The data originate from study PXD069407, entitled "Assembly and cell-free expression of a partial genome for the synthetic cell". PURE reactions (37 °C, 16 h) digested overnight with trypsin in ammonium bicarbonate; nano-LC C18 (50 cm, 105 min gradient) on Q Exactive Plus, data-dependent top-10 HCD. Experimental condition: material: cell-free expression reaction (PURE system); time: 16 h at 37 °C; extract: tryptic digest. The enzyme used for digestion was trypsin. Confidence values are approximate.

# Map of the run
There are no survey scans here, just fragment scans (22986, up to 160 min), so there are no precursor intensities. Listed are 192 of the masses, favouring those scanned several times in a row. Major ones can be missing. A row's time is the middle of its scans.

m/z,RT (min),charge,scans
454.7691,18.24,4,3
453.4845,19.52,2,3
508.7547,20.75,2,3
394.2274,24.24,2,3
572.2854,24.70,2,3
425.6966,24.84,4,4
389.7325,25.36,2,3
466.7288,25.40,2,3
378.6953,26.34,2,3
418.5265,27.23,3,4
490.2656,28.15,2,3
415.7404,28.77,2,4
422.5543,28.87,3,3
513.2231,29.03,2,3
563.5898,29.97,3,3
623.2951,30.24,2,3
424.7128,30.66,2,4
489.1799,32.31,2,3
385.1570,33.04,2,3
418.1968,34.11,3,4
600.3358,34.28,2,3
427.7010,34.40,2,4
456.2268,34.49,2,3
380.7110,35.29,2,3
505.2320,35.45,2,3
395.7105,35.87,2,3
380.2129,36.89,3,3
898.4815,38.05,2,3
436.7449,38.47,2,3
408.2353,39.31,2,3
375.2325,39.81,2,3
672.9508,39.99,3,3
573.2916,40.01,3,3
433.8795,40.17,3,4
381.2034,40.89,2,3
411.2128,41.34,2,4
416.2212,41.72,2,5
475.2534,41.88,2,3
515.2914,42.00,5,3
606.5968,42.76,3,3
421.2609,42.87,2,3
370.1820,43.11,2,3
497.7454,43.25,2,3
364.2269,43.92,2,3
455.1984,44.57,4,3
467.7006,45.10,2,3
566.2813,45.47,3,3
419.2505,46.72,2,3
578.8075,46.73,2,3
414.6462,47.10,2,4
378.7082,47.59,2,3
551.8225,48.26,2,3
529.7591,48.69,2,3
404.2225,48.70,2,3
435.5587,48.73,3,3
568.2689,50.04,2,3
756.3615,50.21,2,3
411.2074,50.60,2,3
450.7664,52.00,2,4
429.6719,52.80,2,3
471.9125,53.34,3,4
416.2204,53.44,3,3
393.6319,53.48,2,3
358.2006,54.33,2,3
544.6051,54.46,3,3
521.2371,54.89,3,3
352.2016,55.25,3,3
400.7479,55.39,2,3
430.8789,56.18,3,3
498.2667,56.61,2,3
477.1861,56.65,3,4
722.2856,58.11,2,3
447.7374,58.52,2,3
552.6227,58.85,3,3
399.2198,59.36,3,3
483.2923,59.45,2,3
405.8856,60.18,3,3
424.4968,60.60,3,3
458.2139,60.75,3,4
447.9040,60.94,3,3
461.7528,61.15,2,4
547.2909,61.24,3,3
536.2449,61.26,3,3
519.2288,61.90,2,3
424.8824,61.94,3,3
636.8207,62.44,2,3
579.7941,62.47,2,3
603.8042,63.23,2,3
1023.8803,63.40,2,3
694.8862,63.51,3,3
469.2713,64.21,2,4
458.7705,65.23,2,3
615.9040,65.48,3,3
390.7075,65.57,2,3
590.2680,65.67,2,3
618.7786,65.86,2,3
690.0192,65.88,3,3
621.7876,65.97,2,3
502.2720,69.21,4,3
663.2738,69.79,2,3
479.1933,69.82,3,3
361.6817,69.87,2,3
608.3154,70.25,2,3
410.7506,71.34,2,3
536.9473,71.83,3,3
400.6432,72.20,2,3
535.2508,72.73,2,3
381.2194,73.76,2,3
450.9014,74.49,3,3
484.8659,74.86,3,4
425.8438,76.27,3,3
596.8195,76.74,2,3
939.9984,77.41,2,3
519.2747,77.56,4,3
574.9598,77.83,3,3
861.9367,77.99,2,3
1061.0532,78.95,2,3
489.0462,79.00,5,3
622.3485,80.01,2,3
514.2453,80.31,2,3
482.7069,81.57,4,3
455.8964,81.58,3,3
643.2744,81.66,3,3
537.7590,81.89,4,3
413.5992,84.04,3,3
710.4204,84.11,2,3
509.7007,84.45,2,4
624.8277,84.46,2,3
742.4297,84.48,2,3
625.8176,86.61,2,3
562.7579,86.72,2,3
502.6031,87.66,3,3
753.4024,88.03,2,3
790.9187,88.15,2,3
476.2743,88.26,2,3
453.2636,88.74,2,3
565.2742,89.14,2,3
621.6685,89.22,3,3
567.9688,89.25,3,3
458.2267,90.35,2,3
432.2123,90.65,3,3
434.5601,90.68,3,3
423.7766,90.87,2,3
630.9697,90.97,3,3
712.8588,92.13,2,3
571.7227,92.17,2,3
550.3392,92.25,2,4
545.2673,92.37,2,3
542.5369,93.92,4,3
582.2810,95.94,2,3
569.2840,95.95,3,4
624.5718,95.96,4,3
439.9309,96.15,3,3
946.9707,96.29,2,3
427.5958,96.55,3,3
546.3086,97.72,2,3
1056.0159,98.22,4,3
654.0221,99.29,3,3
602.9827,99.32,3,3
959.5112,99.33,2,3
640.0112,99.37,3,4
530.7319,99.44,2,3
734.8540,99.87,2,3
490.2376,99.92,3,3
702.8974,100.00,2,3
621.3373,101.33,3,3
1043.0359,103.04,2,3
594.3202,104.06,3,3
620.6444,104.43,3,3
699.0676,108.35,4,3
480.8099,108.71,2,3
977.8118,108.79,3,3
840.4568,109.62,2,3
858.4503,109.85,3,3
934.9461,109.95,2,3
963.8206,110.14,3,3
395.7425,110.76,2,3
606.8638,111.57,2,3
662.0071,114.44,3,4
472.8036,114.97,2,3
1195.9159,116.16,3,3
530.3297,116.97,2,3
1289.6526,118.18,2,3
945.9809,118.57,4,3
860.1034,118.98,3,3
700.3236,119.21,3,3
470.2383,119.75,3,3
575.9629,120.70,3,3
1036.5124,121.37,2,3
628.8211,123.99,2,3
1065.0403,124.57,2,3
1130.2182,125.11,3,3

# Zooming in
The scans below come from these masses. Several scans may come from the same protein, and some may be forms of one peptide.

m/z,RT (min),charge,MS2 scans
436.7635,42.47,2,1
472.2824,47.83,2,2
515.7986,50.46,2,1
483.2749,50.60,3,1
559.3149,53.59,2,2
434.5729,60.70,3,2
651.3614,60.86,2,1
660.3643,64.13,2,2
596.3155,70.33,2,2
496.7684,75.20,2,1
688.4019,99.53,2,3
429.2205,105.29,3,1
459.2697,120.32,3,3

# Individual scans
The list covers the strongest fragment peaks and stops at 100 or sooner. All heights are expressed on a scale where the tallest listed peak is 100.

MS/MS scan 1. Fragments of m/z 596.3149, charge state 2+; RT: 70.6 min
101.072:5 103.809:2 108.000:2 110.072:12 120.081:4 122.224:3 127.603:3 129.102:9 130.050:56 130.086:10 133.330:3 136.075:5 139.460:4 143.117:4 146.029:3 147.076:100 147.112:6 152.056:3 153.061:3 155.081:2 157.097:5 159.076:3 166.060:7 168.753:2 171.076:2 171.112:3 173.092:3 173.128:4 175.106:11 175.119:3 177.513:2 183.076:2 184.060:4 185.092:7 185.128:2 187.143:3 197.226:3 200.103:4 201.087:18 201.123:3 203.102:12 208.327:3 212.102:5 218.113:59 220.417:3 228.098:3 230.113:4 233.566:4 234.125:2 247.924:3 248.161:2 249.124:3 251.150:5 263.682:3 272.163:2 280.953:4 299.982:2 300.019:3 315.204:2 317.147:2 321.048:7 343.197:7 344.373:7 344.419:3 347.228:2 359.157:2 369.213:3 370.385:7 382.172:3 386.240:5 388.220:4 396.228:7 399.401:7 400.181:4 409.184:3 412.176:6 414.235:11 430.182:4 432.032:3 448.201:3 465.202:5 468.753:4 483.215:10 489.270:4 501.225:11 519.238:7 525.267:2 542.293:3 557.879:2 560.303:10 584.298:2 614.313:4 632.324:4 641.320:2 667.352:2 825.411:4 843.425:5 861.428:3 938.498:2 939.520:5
Assignment: TTSSAAIATGLAQ [very strong, 99%]
Peak labels:
101.072 → imm Q
130.050 → y1-NH3
143.117 → GL-CO internal
147.076 → y1
155.081 → AT-H2O internal
159.076 → SA internal
171.112 → GL internal
173.092 → AT internal
175.106 → a2
185.092 → b2-H2O
185.128 → AI internal
200.103 → y2-H2O
201.087 → y2-NH3
203.102 → b2
212.102 → SAA-H2O internal
218.113 → y2
230.113 → SAA internal
317.147 → SSAA internal
343.197 → SAAI internal
359.157 → b4-H2O
388.220 → y4
448.201 → b5
489.270 → y5
501.225 → b6-H2O
519.238 → b6
542.293 → y6-H2O
560.303 → y6
614.313 → b7-H2O
632.324 → b7
843.425 → b10-H2O
861.428 → b10

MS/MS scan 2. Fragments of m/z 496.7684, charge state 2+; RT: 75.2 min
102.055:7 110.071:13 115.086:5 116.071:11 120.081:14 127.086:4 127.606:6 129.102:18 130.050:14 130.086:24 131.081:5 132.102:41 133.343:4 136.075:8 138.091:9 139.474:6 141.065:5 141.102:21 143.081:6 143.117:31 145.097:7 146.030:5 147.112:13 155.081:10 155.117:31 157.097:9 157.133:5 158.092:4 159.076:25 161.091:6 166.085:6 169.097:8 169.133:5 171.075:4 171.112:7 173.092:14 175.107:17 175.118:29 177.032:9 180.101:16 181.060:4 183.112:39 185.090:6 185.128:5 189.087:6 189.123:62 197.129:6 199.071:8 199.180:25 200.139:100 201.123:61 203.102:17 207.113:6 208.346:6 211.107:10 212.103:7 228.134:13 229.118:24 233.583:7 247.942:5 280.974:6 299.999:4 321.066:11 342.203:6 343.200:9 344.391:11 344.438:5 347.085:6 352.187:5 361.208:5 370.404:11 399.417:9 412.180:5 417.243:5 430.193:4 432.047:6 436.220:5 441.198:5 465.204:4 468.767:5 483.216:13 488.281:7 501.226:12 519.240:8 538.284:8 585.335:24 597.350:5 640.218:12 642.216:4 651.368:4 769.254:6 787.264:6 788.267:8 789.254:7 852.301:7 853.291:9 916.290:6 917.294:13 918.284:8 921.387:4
Relative to scan 1, the neutral mass is about 199.09 Da lighter. Shared peaks include scan 1's b2 and b6. Shifted by that mass: scan 1's y4 to 189.123 (y2 here), y6 to 361.208 (y4 here).
Assignment: TTSSAAIATGL [very strong, 99%]
Peak labels:
132.102 → y1
171.112 → y2-H2O
175.107 → a2
185.090 → b2-H2O
189.123 → y2
203.102 → b2
343.200 → y4-H2O
361.208 → y4
430.193 → b5-H2O
501.226 → b6-H2O
519.240 → b6

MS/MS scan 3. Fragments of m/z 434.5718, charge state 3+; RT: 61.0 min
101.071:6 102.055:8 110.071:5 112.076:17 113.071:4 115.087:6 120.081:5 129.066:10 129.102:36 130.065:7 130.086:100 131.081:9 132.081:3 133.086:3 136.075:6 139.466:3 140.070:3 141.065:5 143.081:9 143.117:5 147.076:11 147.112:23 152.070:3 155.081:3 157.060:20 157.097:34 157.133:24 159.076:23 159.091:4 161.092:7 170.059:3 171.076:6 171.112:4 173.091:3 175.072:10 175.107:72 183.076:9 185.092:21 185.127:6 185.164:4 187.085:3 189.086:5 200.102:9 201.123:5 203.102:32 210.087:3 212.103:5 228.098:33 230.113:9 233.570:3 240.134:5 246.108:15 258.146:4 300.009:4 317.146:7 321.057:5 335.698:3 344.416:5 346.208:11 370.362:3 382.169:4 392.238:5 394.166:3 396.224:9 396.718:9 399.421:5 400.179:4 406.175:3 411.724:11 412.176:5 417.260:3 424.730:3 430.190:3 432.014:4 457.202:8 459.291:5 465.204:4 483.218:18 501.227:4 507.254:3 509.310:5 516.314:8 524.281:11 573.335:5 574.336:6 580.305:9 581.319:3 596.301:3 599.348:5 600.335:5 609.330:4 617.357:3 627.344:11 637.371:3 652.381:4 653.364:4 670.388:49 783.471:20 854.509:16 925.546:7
Compared with scan 1, the neutral mass is about 110.08 Da heavier. Recurring here: that scan's b2. Moved by the same mass: that scan's y5 to 599.348 (y6 here), y6 to 670.388 (y7 here).
Assignment: TTSSAAIAT(-h2o)GLAQK [moderate, 80%]
Peak labels:
101.071 → imm Q
129.102 → y1-H2O
130.086 → y1-NH3
147.112 → y1
175.107 → a2
185.092 → b2-H2O
203.102 → b2
212.103 → AT(-h2o)G internal
228.098 → SSA-H2O internal
230.113 → SAA internal
246.108 → SSA internal
258.146 → y2-NH3
317.146 → SSAA internal
335.698 → y7++
346.208 → y3
392.238 → y8++
430.190 → b5-H2O
459.291 → y4
501.227 → b6-H2O
516.314 → y5
599.348 → y6
652.381 → y7-H2O
653.364 → y7-NH3
670.388 → y7
783.471 → y8
854.509 → y9
925.546 → y10

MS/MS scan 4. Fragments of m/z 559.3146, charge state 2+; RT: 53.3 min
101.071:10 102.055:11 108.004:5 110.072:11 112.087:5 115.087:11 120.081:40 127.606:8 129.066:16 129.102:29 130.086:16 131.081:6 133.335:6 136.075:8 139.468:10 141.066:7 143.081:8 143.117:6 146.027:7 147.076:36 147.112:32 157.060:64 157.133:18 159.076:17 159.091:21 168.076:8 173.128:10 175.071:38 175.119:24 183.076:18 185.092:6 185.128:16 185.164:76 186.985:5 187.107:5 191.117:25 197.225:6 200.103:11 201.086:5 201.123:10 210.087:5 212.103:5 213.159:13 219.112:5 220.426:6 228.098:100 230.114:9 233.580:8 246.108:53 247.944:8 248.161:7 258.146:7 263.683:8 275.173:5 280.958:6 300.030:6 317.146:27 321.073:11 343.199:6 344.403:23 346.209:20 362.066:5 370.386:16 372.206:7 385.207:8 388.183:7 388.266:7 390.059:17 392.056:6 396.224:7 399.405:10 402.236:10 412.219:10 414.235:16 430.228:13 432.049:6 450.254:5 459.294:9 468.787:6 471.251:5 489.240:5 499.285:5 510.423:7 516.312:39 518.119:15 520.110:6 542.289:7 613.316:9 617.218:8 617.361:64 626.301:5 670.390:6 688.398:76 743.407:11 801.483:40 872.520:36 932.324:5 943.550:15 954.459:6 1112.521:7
Assignment: SSAAIATGLAQK [very strong, 99%]
Peak labels:
101.071 → imm Q
115.087 → AA-CO internal
129.102 → y1-H2O
130.086 → y1-NH3
131.081 → SA-CO internal
141.066 → SA-H2O internal
143.081 → AA internal
147.076 → a2
147.112 → y1
157.060 → b2-H2O
157.133 → AI-CO internal
159.076 → SA internal
175.071 → b2
185.128 → AI internal
200.103 → AQ internal
212.103 → SAA-H2O internal
228.098 → b3-H2O
230.114 → SAA internal
246.108 → b3
258.146 → y2-NH3
275.173 → y2
317.146 → b4
343.199 → SAAI internal
346.209 → y3
402.236 → a5
412.219 → b5-H2O
430.228 → b5
459.294 → y4
499.285 → y5-NH3
516.312 → y5
617.361 → y6
670.390 → y7-H2O
688.398 → y7
801.483 → y8
872.520 → y9
943.550 → y10

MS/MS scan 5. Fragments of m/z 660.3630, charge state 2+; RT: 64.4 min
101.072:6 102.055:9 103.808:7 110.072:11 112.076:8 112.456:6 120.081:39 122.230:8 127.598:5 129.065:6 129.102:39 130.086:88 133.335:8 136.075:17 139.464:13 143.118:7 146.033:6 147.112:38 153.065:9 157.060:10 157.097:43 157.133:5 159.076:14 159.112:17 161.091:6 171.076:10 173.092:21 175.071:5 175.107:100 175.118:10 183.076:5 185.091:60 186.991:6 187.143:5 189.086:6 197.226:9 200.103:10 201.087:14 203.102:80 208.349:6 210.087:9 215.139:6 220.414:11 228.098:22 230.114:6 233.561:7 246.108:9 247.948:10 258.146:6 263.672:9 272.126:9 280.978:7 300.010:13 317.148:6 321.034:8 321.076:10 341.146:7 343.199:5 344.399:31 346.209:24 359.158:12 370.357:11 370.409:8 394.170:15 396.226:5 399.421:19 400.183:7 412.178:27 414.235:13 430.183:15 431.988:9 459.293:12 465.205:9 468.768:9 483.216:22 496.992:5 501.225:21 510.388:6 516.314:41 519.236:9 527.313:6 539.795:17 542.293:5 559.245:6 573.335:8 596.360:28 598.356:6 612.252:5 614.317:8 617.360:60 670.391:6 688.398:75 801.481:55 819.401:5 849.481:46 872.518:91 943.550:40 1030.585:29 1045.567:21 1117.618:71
Relative to scan 1, the neutral mass is about 128.10 Da heavier. Recurring here: scan 1's b2 and b6. Shifted by that mass: scan 1's y2 to 346.209 (y3 here), y4 to 516.314 (y5 here), y5 to 617.360 (y6 here), y6 to 688.398 (y7 here).
Assignment: TTSSAAIATGLAQK [very strong, 99%]
Peak labels:
101.072 → imm Q
129.102 → y1-H2O
130.086 → y1-NH3
147.112 → y1
157.060 → SS-H2O internal
159.076 → SA internal
161.091 → TS-CO internal
171.076 → TS-H2O internal
173.092 → AT internal
175.071 → SS internal
175.107 → a2
185.091 → b2-H2O
189.086 → TS internal
200.103 → AQ internal
203.102 → b2
228.098 → SSA-H2O internal
230.114 → SAA internal
246.108 → SSA internal
258.146 → y2-NH3
272.126 → b3-H2O
343.199 → SAAI internal
346.209 → y3
359.158 → b4-H2O
459.293 → y4
501.225 → b6-H2O
516.314 → y5
519.236 → b6
614.317 → b7-H2O
617.360 → y6
670.391 → y7-H2O
688.398 → y7
801.481 → y8
872.518 → y9
943.550 → y10
1030.585 → y11
1117.618 → y12

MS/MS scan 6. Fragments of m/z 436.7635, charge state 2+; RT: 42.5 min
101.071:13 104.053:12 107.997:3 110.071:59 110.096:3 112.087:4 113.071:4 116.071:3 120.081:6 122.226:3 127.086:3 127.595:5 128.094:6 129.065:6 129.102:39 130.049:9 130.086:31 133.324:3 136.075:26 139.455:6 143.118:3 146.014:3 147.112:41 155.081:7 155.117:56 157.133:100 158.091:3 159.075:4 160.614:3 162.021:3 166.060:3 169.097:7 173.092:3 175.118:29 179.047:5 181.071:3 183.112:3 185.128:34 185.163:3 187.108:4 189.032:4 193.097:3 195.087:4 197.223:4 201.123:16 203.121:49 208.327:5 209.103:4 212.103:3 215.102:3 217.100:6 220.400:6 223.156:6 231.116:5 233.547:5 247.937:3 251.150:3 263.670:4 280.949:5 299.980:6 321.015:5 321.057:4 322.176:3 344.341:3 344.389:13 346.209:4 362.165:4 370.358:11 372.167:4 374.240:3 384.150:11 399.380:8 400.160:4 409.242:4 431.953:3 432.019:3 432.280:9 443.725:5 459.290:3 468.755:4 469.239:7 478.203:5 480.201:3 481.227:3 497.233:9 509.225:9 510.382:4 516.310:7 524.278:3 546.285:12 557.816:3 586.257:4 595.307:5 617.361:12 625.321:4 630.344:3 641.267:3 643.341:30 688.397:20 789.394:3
Against scan 4, the neutral mass is about 245.10 Da lighter. Shared peaks include that scan's y1, y3, y4, y5, y6 and y7. Shifted by that mass: scan 4's b5 to 185.128 (b2 here).
Assignment: AIATGLAQK [very strong, 99%]
Peak labels:
101.071 → imm Q
129.102 → y1-H2O
130.086 → y1-NH3
147.112 → y1
157.133 → a2
185.128 → b2
346.209 → y3
459.290 → y4
516.310 → y5
617.361 → y6
688.397 → y7

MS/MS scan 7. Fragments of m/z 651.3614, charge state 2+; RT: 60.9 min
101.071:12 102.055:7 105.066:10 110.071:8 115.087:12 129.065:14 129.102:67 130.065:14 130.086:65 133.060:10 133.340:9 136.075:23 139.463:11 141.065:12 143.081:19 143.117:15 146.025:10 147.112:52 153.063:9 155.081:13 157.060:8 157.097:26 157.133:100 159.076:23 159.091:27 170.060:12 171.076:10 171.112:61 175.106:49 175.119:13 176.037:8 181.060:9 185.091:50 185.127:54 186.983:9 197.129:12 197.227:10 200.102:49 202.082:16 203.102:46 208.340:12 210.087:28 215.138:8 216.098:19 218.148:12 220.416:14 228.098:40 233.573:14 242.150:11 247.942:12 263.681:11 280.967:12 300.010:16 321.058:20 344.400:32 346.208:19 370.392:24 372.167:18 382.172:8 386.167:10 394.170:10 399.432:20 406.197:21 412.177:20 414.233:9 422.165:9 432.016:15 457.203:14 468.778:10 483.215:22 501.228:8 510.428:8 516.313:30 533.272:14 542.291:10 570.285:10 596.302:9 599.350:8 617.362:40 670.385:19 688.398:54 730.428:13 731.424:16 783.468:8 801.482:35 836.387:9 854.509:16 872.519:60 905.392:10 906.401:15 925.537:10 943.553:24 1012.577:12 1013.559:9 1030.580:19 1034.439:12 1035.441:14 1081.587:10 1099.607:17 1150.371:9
Against scan 5, this peptide measures about 18.00 Da lighter. The peaks in common include scan 5's y3, y5, y6, y7, y8, y9, y10 and y11. Shifted by that mass: scan 5's b6 to 501.228, y12 to 1099.607.
Assignment: TTS(-h2o)SAAIATGLAQK [moderate, 65%]; alternatively TTSS(-h2o)AAIATGLAQK [very weak, 20%]
Same sequence; the site is what is uncertain.
Peak labels, assuming the first:
101.071 → imm Q
129.102 → y1-H2O
130.086 → y1-NH3
147.112 → y1
175.106 → a2
185.091 → b2-H2O
203.102 → b2
210.087 → S(-h2o)SA-H2O internal
228.098 → S(-h2o)SA internal
242.150 → GLA internal
346.208 → y3
412.177 → b5-H2O
483.215 → b6-H2O
501.228 → b6
516.313 → y5
596.302 → b7-H2O
599.350 → y6-H2O
617.362 → y6
670.385 → y7-H2O
688.398 → y7
783.468 → y8-H2O
801.482 → y8
854.509 → y9-H2O
872.519 → y9
925.537 → y10-H2O
943.553 → y10
1012.577 → y11-H2O
1013.559 → y11-NH3
1030.580 → y11
1081.587 → y12-H2O
1099.607 → y12

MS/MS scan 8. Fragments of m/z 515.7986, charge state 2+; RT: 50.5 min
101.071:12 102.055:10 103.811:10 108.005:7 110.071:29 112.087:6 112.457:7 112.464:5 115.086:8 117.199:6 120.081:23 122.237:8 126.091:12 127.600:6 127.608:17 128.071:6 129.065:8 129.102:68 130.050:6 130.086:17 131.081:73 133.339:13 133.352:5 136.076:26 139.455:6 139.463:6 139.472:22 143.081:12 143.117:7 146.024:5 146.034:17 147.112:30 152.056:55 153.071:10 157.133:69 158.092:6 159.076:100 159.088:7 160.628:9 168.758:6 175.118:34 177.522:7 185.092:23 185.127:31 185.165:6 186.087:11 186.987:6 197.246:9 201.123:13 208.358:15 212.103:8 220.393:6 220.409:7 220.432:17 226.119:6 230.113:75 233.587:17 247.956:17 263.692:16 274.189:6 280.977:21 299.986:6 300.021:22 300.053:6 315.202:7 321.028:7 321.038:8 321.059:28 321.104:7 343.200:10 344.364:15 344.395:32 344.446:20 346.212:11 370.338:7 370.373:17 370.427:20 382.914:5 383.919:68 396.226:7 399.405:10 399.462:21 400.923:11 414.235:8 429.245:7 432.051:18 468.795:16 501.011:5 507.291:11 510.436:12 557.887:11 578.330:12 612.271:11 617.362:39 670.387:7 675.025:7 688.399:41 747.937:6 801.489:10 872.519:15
Relative to scan 4, the neutral mass is about 87.03 Da lighter. Shared peaks include scan 4's y1, y3, y6, y7, y8 and y9. Moved by the same mass: that scan's b3 to 159.076 (b2 here), b4 to 230.113 (b3 here), b5 to 343.200 (b4 here).
Assignment: SAAIATGLAQK [very strong, 99%]
Peak labels:
101.071 → imm Q
129.102 → y1-H2O
130.086 → y1-NH3
131.081 → a2
147.112 → y1
159.076 → b2
212.103 → b3-H2O
230.113 → b3
315.202 → a4
343.200 → b4
346.212 → y3
396.226 → b5-H2O
414.235 → b5
507.291 → precursor-NH3++
617.362 → y6
670.387 → y7-H2O
688.399 → y7
801.489 → y8
872.519 → y9

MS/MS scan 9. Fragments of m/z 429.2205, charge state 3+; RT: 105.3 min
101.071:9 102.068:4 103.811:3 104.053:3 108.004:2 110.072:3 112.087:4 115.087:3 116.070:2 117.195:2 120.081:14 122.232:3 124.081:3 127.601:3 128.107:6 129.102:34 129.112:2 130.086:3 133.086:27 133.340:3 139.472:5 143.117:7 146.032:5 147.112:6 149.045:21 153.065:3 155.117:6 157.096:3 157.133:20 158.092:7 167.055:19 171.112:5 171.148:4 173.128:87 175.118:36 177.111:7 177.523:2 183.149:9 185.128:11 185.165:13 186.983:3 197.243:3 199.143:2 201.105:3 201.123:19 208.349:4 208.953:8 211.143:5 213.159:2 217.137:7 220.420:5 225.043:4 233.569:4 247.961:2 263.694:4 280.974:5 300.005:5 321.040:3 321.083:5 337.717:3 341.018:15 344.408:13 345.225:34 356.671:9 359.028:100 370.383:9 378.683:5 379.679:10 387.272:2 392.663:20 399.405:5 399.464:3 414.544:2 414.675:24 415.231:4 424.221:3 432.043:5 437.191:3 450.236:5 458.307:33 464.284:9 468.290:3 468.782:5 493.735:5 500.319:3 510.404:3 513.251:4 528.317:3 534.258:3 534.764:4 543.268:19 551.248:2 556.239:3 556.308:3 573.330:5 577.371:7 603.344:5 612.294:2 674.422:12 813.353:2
Assignment: TVVIDFDIGLR with a calcium ion in place of two protons (+37.947 Da) (unlocalised) [strong, 90%]
Peak labels:
112.087 → imm R-NH3
120.081 → imm F
129.112 → imm R
158.092 → y1-NH3
173.128 → a2
175.118 → y1
201.123 → b2
345.225 → y3
379.679 → y6++
437.191 → y7++
458.307 → y4
493.735 → y8++
534.258 → y9-H2O++
534.764 → y9-H2O++ 13C
543.268 → y9++

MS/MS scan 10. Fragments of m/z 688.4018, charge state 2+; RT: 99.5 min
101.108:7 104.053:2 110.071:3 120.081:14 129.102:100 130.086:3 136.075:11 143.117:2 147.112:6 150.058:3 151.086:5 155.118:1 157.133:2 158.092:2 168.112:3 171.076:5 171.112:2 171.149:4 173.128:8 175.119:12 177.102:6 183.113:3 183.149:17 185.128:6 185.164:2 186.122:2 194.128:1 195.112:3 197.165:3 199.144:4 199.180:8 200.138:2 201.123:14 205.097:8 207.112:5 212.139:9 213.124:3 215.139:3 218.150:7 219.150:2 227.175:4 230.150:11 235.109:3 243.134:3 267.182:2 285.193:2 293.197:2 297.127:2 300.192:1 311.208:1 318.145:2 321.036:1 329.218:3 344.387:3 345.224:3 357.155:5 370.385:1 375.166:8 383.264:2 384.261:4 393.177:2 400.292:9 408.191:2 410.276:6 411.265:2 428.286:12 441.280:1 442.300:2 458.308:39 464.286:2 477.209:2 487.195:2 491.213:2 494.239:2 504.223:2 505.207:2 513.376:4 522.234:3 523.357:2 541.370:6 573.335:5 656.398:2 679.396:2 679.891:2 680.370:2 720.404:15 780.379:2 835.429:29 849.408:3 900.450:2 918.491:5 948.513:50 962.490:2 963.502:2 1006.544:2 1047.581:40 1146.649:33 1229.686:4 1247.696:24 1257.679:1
Relative to scan 9, the neutral mass is about 90.15 Da heavier. The peaks in common include that scan's y1, y3 and y4.
Assignment: KTVVIDFDIGLR [very strong, 99%]
Peak labels:
101.108 → a1
120.081 → imm F
143.117 → IG-CO internal
158.092 → y1-NH3
171.112 → IG internal
171.149 → VV-CO internal
173.128 → TV-CO internal
175.119 → y1
183.113 → TV-H2O internal
199.144 → VV internal
201.123 → TV internal
212.139 → b2-H2O
213.124 → b2-NH3
230.150 → b2
300.192 → TVV internal
311.208 → b3-H2O
329.218 → b3
345.224 → y3
400.292 → a4
410.276 → b4-H2O
428.286 → b4
441.280 → y4-NH3
458.308 → y4
491.213 → IDFD internal
513.376 → a5
523.357 → b5-H2O
541.370 → b5
573.335 → y5
656.398 → b6
679.396 → precursor-H2O++
679.891 → precursor-NH3++
720.404 → y6
835.429 → y7
918.491 → b8
948.513 → y8
1047.581 → y9
1146.649 → y10
1229.686 → y11-H2O
1247.696 → y11

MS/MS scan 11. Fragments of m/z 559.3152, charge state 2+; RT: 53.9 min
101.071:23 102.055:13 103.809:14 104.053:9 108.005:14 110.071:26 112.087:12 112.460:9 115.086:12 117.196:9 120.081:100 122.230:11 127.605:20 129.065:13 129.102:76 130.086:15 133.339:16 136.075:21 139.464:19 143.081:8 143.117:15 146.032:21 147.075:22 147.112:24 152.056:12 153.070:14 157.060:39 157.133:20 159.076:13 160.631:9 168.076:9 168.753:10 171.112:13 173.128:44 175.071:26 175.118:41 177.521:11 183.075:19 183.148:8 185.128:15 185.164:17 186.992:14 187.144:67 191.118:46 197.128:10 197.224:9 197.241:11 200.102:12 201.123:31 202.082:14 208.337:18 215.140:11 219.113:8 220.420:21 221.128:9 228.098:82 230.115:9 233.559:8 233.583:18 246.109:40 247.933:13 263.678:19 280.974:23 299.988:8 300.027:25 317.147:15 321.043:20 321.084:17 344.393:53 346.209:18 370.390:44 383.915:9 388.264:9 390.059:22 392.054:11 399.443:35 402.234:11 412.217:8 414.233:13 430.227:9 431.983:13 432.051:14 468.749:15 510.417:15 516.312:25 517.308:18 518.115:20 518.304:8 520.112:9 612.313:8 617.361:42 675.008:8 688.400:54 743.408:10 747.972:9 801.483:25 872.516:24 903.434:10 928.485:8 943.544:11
The same precursor as scan 4. Recurring here: that scan's y1, y3, y5, y6, y7, y8, y9 and y10.
Assignment: SSAAIATGLAQK [very strong, 99%]
Peak labels:
101.071 → imm Q
129.102 → y1-H2O
130.086 → y1-NH3
147.075 → a2
147.112 → y1
157.060 → b2-H2O
175.071 → b2
228.098 → b3-H2O
230.115 → SAA internal
246.109 → b3
317.147 → b4
346.209 → y3
402.234 → a5
412.217 → b5-H2O
430.227 → b5
516.312 → y5
617.361 → y6
688.400 → y7
801.483 → y8
872.516 → y9
943.544 → y10

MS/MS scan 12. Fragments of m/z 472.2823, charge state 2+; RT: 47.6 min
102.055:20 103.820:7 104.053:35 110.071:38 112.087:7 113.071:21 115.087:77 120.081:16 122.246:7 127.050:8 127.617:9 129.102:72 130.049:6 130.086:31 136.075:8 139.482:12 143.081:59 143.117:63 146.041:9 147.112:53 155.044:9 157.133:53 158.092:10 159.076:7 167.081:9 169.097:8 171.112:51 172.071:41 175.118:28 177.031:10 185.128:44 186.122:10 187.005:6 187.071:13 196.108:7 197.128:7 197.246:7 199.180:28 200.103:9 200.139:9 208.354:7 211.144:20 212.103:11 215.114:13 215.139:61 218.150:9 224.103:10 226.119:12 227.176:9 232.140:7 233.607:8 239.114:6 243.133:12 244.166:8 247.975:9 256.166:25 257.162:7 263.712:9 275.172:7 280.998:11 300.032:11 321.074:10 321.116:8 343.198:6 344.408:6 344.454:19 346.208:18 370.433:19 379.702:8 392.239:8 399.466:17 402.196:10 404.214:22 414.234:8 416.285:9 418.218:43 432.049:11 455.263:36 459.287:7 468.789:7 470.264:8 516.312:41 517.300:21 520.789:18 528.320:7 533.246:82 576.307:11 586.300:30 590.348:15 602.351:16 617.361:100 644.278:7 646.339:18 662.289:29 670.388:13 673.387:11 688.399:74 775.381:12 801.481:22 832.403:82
Against scan 6, this peptide measures about 71.04 Da heavier. Shared peaks include that scan's y1, y3, y4, y5, y6 and y7. Moved by the same mass: scan 6's b2 to 256.166 (b3 here).
Assignment: AAIATGLAQK [very strong, 99%]
Peak labels:
115.087 → a2
129.102 → y1-H2O
130.086 → y1-NH3
143.081 → b2
147.112 → y1
256.166 → b3
257.162 → y2-H2O
275.172 → y2
343.198 → IATG internal
346.208 → y3
392.239 → y8-H2O++
459.287 → y4
516.312 → y5
617.361 → y6
670.388 → y7-H2O
688.399 → y7
801.481 → y8

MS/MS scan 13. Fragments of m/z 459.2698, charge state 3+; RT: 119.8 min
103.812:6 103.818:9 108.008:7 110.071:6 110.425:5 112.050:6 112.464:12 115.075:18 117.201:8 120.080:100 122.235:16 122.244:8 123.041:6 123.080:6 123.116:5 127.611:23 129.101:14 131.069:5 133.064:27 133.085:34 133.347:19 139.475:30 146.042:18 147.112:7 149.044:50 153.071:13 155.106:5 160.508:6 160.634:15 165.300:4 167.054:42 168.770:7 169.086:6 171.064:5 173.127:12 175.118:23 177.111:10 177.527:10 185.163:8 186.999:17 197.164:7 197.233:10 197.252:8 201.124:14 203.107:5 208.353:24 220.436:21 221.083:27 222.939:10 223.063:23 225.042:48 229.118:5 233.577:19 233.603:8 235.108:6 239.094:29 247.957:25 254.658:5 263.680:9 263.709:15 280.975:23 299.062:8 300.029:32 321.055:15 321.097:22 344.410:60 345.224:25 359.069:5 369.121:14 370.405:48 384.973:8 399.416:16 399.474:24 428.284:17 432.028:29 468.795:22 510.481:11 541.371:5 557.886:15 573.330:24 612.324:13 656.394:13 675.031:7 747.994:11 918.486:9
The same neutral mass as scan 10, in a different charge state, but 20 min later. Shared peaks include that scan's b4, b5, b6, b8, y1, y3 and y5.
Assignment: KTVVIDFDIGLR [very strong, 99%]
Peak labels:
120.080 → imm F
175.118 → y1
345.224 → y3
428.284 → b4
541.371 → b5
573.330 → y5
656.394 → b6
918.486 → b8

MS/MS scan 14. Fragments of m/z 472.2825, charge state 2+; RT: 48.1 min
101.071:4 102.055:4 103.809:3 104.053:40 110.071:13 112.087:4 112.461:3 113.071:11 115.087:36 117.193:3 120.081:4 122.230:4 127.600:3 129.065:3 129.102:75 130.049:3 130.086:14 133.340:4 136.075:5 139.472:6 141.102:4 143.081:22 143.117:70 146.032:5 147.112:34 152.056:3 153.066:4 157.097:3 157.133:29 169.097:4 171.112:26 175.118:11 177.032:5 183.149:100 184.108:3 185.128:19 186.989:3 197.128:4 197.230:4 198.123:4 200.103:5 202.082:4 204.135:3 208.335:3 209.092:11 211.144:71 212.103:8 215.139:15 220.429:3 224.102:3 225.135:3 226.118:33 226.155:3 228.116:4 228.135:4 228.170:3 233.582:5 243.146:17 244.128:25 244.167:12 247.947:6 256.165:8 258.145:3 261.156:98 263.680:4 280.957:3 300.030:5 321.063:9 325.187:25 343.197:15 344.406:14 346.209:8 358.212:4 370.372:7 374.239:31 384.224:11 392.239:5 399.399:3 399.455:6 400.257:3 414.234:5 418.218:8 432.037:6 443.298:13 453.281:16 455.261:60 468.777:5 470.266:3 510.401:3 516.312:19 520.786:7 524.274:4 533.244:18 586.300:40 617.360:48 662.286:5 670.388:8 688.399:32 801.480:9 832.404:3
Same precursor as scan 12. Recurring here: that scan's b2, b3, y1, y3, y5, y6, y7 and y8.
Assignment: AAIATGLAQK [very strong, 99%]
Peak labels:
101.071 → imm Q
115.087 → a2
129.102 → y1-H2O
130.086 → y1-NH3
143.081 → b2
147.112 → y1
228.170 → a3
256.165 → b3
258.145 → y2-NH3
346.209 → y3
392.239 → y8-H2O++
516.312 → y5
617.360 → y6
670.388 → y7-H2O
688.399 → y7
801.480 → y8

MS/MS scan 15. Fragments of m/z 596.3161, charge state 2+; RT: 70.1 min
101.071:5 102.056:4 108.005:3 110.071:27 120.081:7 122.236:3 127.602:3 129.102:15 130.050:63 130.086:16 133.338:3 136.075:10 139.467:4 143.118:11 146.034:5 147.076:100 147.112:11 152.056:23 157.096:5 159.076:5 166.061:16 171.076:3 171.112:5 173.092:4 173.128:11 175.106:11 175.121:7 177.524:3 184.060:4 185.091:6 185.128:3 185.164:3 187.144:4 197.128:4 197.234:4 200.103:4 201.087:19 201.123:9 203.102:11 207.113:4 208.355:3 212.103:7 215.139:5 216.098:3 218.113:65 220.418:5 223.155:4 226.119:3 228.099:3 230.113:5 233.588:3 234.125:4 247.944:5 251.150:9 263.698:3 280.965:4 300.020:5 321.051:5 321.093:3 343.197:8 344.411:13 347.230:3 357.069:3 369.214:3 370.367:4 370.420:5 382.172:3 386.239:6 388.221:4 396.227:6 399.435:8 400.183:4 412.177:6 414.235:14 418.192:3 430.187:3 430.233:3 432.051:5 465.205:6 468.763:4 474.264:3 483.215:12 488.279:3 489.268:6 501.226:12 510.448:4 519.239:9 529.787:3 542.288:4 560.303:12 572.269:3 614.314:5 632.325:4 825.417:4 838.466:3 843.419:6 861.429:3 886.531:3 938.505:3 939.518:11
Same precursor as scan 1. Recurring here: that scan's b6, b7, b10, y1, y2, y4, y5 and y6.
Assignment: TTSSAAIATGLAQ [very strong, 99%]
Peak labels:
101.071 → imm Q
130.050 → y1-NH3
143.118 → GL-CO internal
147.076 → y1
159.076 → SA internal
171.112 → GL internal
173.092 → AT internal
175.106 → a2
185.091 → b2-H2O
185.128 → AI internal
200.103 → y2-H2O
201.087 → y2-NH3
203.102 → b2
212.103 → SAA-H2O internal
218.113 → y2
230.113 → SAA internal
343.197 → SAAI internal
388.221 → y4
489.268 → y5
501.226 → b6-H2O
519.239 → b6
542.288 → y6-H2O
560.303 → y6
614.314 → b7-H2O
632.325 → b7
843.419 → b10-H2O
861.429 → b10

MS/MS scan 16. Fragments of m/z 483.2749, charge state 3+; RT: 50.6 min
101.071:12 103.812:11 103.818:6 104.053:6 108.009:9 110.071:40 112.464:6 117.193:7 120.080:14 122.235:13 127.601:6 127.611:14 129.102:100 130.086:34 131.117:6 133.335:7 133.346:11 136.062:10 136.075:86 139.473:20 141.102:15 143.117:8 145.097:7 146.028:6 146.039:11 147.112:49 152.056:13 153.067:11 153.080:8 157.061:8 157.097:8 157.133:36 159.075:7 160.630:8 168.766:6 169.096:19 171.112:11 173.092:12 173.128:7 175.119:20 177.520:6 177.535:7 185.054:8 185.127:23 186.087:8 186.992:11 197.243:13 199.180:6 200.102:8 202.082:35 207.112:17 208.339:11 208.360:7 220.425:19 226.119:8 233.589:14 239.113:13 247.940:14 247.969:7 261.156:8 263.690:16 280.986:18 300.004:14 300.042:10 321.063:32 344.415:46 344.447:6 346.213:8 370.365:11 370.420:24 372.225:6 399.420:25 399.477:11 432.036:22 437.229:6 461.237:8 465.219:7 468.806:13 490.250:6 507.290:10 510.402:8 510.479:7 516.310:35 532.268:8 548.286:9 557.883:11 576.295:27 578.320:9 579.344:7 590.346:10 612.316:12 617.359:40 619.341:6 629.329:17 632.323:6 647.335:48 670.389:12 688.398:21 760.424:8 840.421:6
Against scan 5, the neutral mass is about 128.09 Da heavier. Recurring here: scan 5's y1, y3, y5, y6 and y7. Moved by the same mass: that scan's b6 to 647.335 (b7 here).
Assignment: KTTSSAAIATGLAQK [very strong, 99%]
Peak labels:
101.071 → imm Q
129.102 → y1-H2O
130.086 → y1-NH3
147.112 → y1
157.097 → b3-H2O++
346.213 → y3
507.290 → y11-NH3++
516.310 → y5
576.295 → b6
578.320 → b13-H2O++
617.359 → y6
619.341 → a7
629.329 → b7-H2O
647.335 → b7
670.389 → y7-H2O
688.398 → y7
760.424 → b8

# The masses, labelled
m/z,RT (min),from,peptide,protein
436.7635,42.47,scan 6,AIATGLAQK,minD
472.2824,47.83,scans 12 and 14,AAIATGLAQK,minD
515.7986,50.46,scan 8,SAAIATGLAQK,minD
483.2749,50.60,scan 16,KTTSSAAIATGLAQK,minD
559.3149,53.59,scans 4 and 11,SSAAIATGLAQK,minD
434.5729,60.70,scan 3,TTSSAAIAT(-h2o)GLAQK (uncertain),"minD, if the peptide is right"
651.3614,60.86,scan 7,TTS(-h2o)SAAIATGLAQK (site uncertain),minD
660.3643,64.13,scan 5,TTSSAAIATGLAQK,minD
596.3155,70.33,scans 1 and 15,TTSSAAIATGLAQ,minD
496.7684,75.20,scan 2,TTSSAAIATGL,minD
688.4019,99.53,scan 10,KTVVIDFDIGLR,minD
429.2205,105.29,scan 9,"TVVIDFDIGLR plus a calcium ion in place of two protons (+37.947 Da), site not determined",minD
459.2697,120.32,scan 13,KTVVIDFDIGLR,minD

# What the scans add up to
- Scans 1, 2, 4, 5, 6, 7, 8, 9, 10, 11, 12, 13, 14, 15 and 16: 10 peptides of Septum site-determining protein MinD (minD, P0AEZ5, Escherichia coli). These scans cover residues 16-30 and 33-44 of its 270 residues. Scan 3 may belong here too.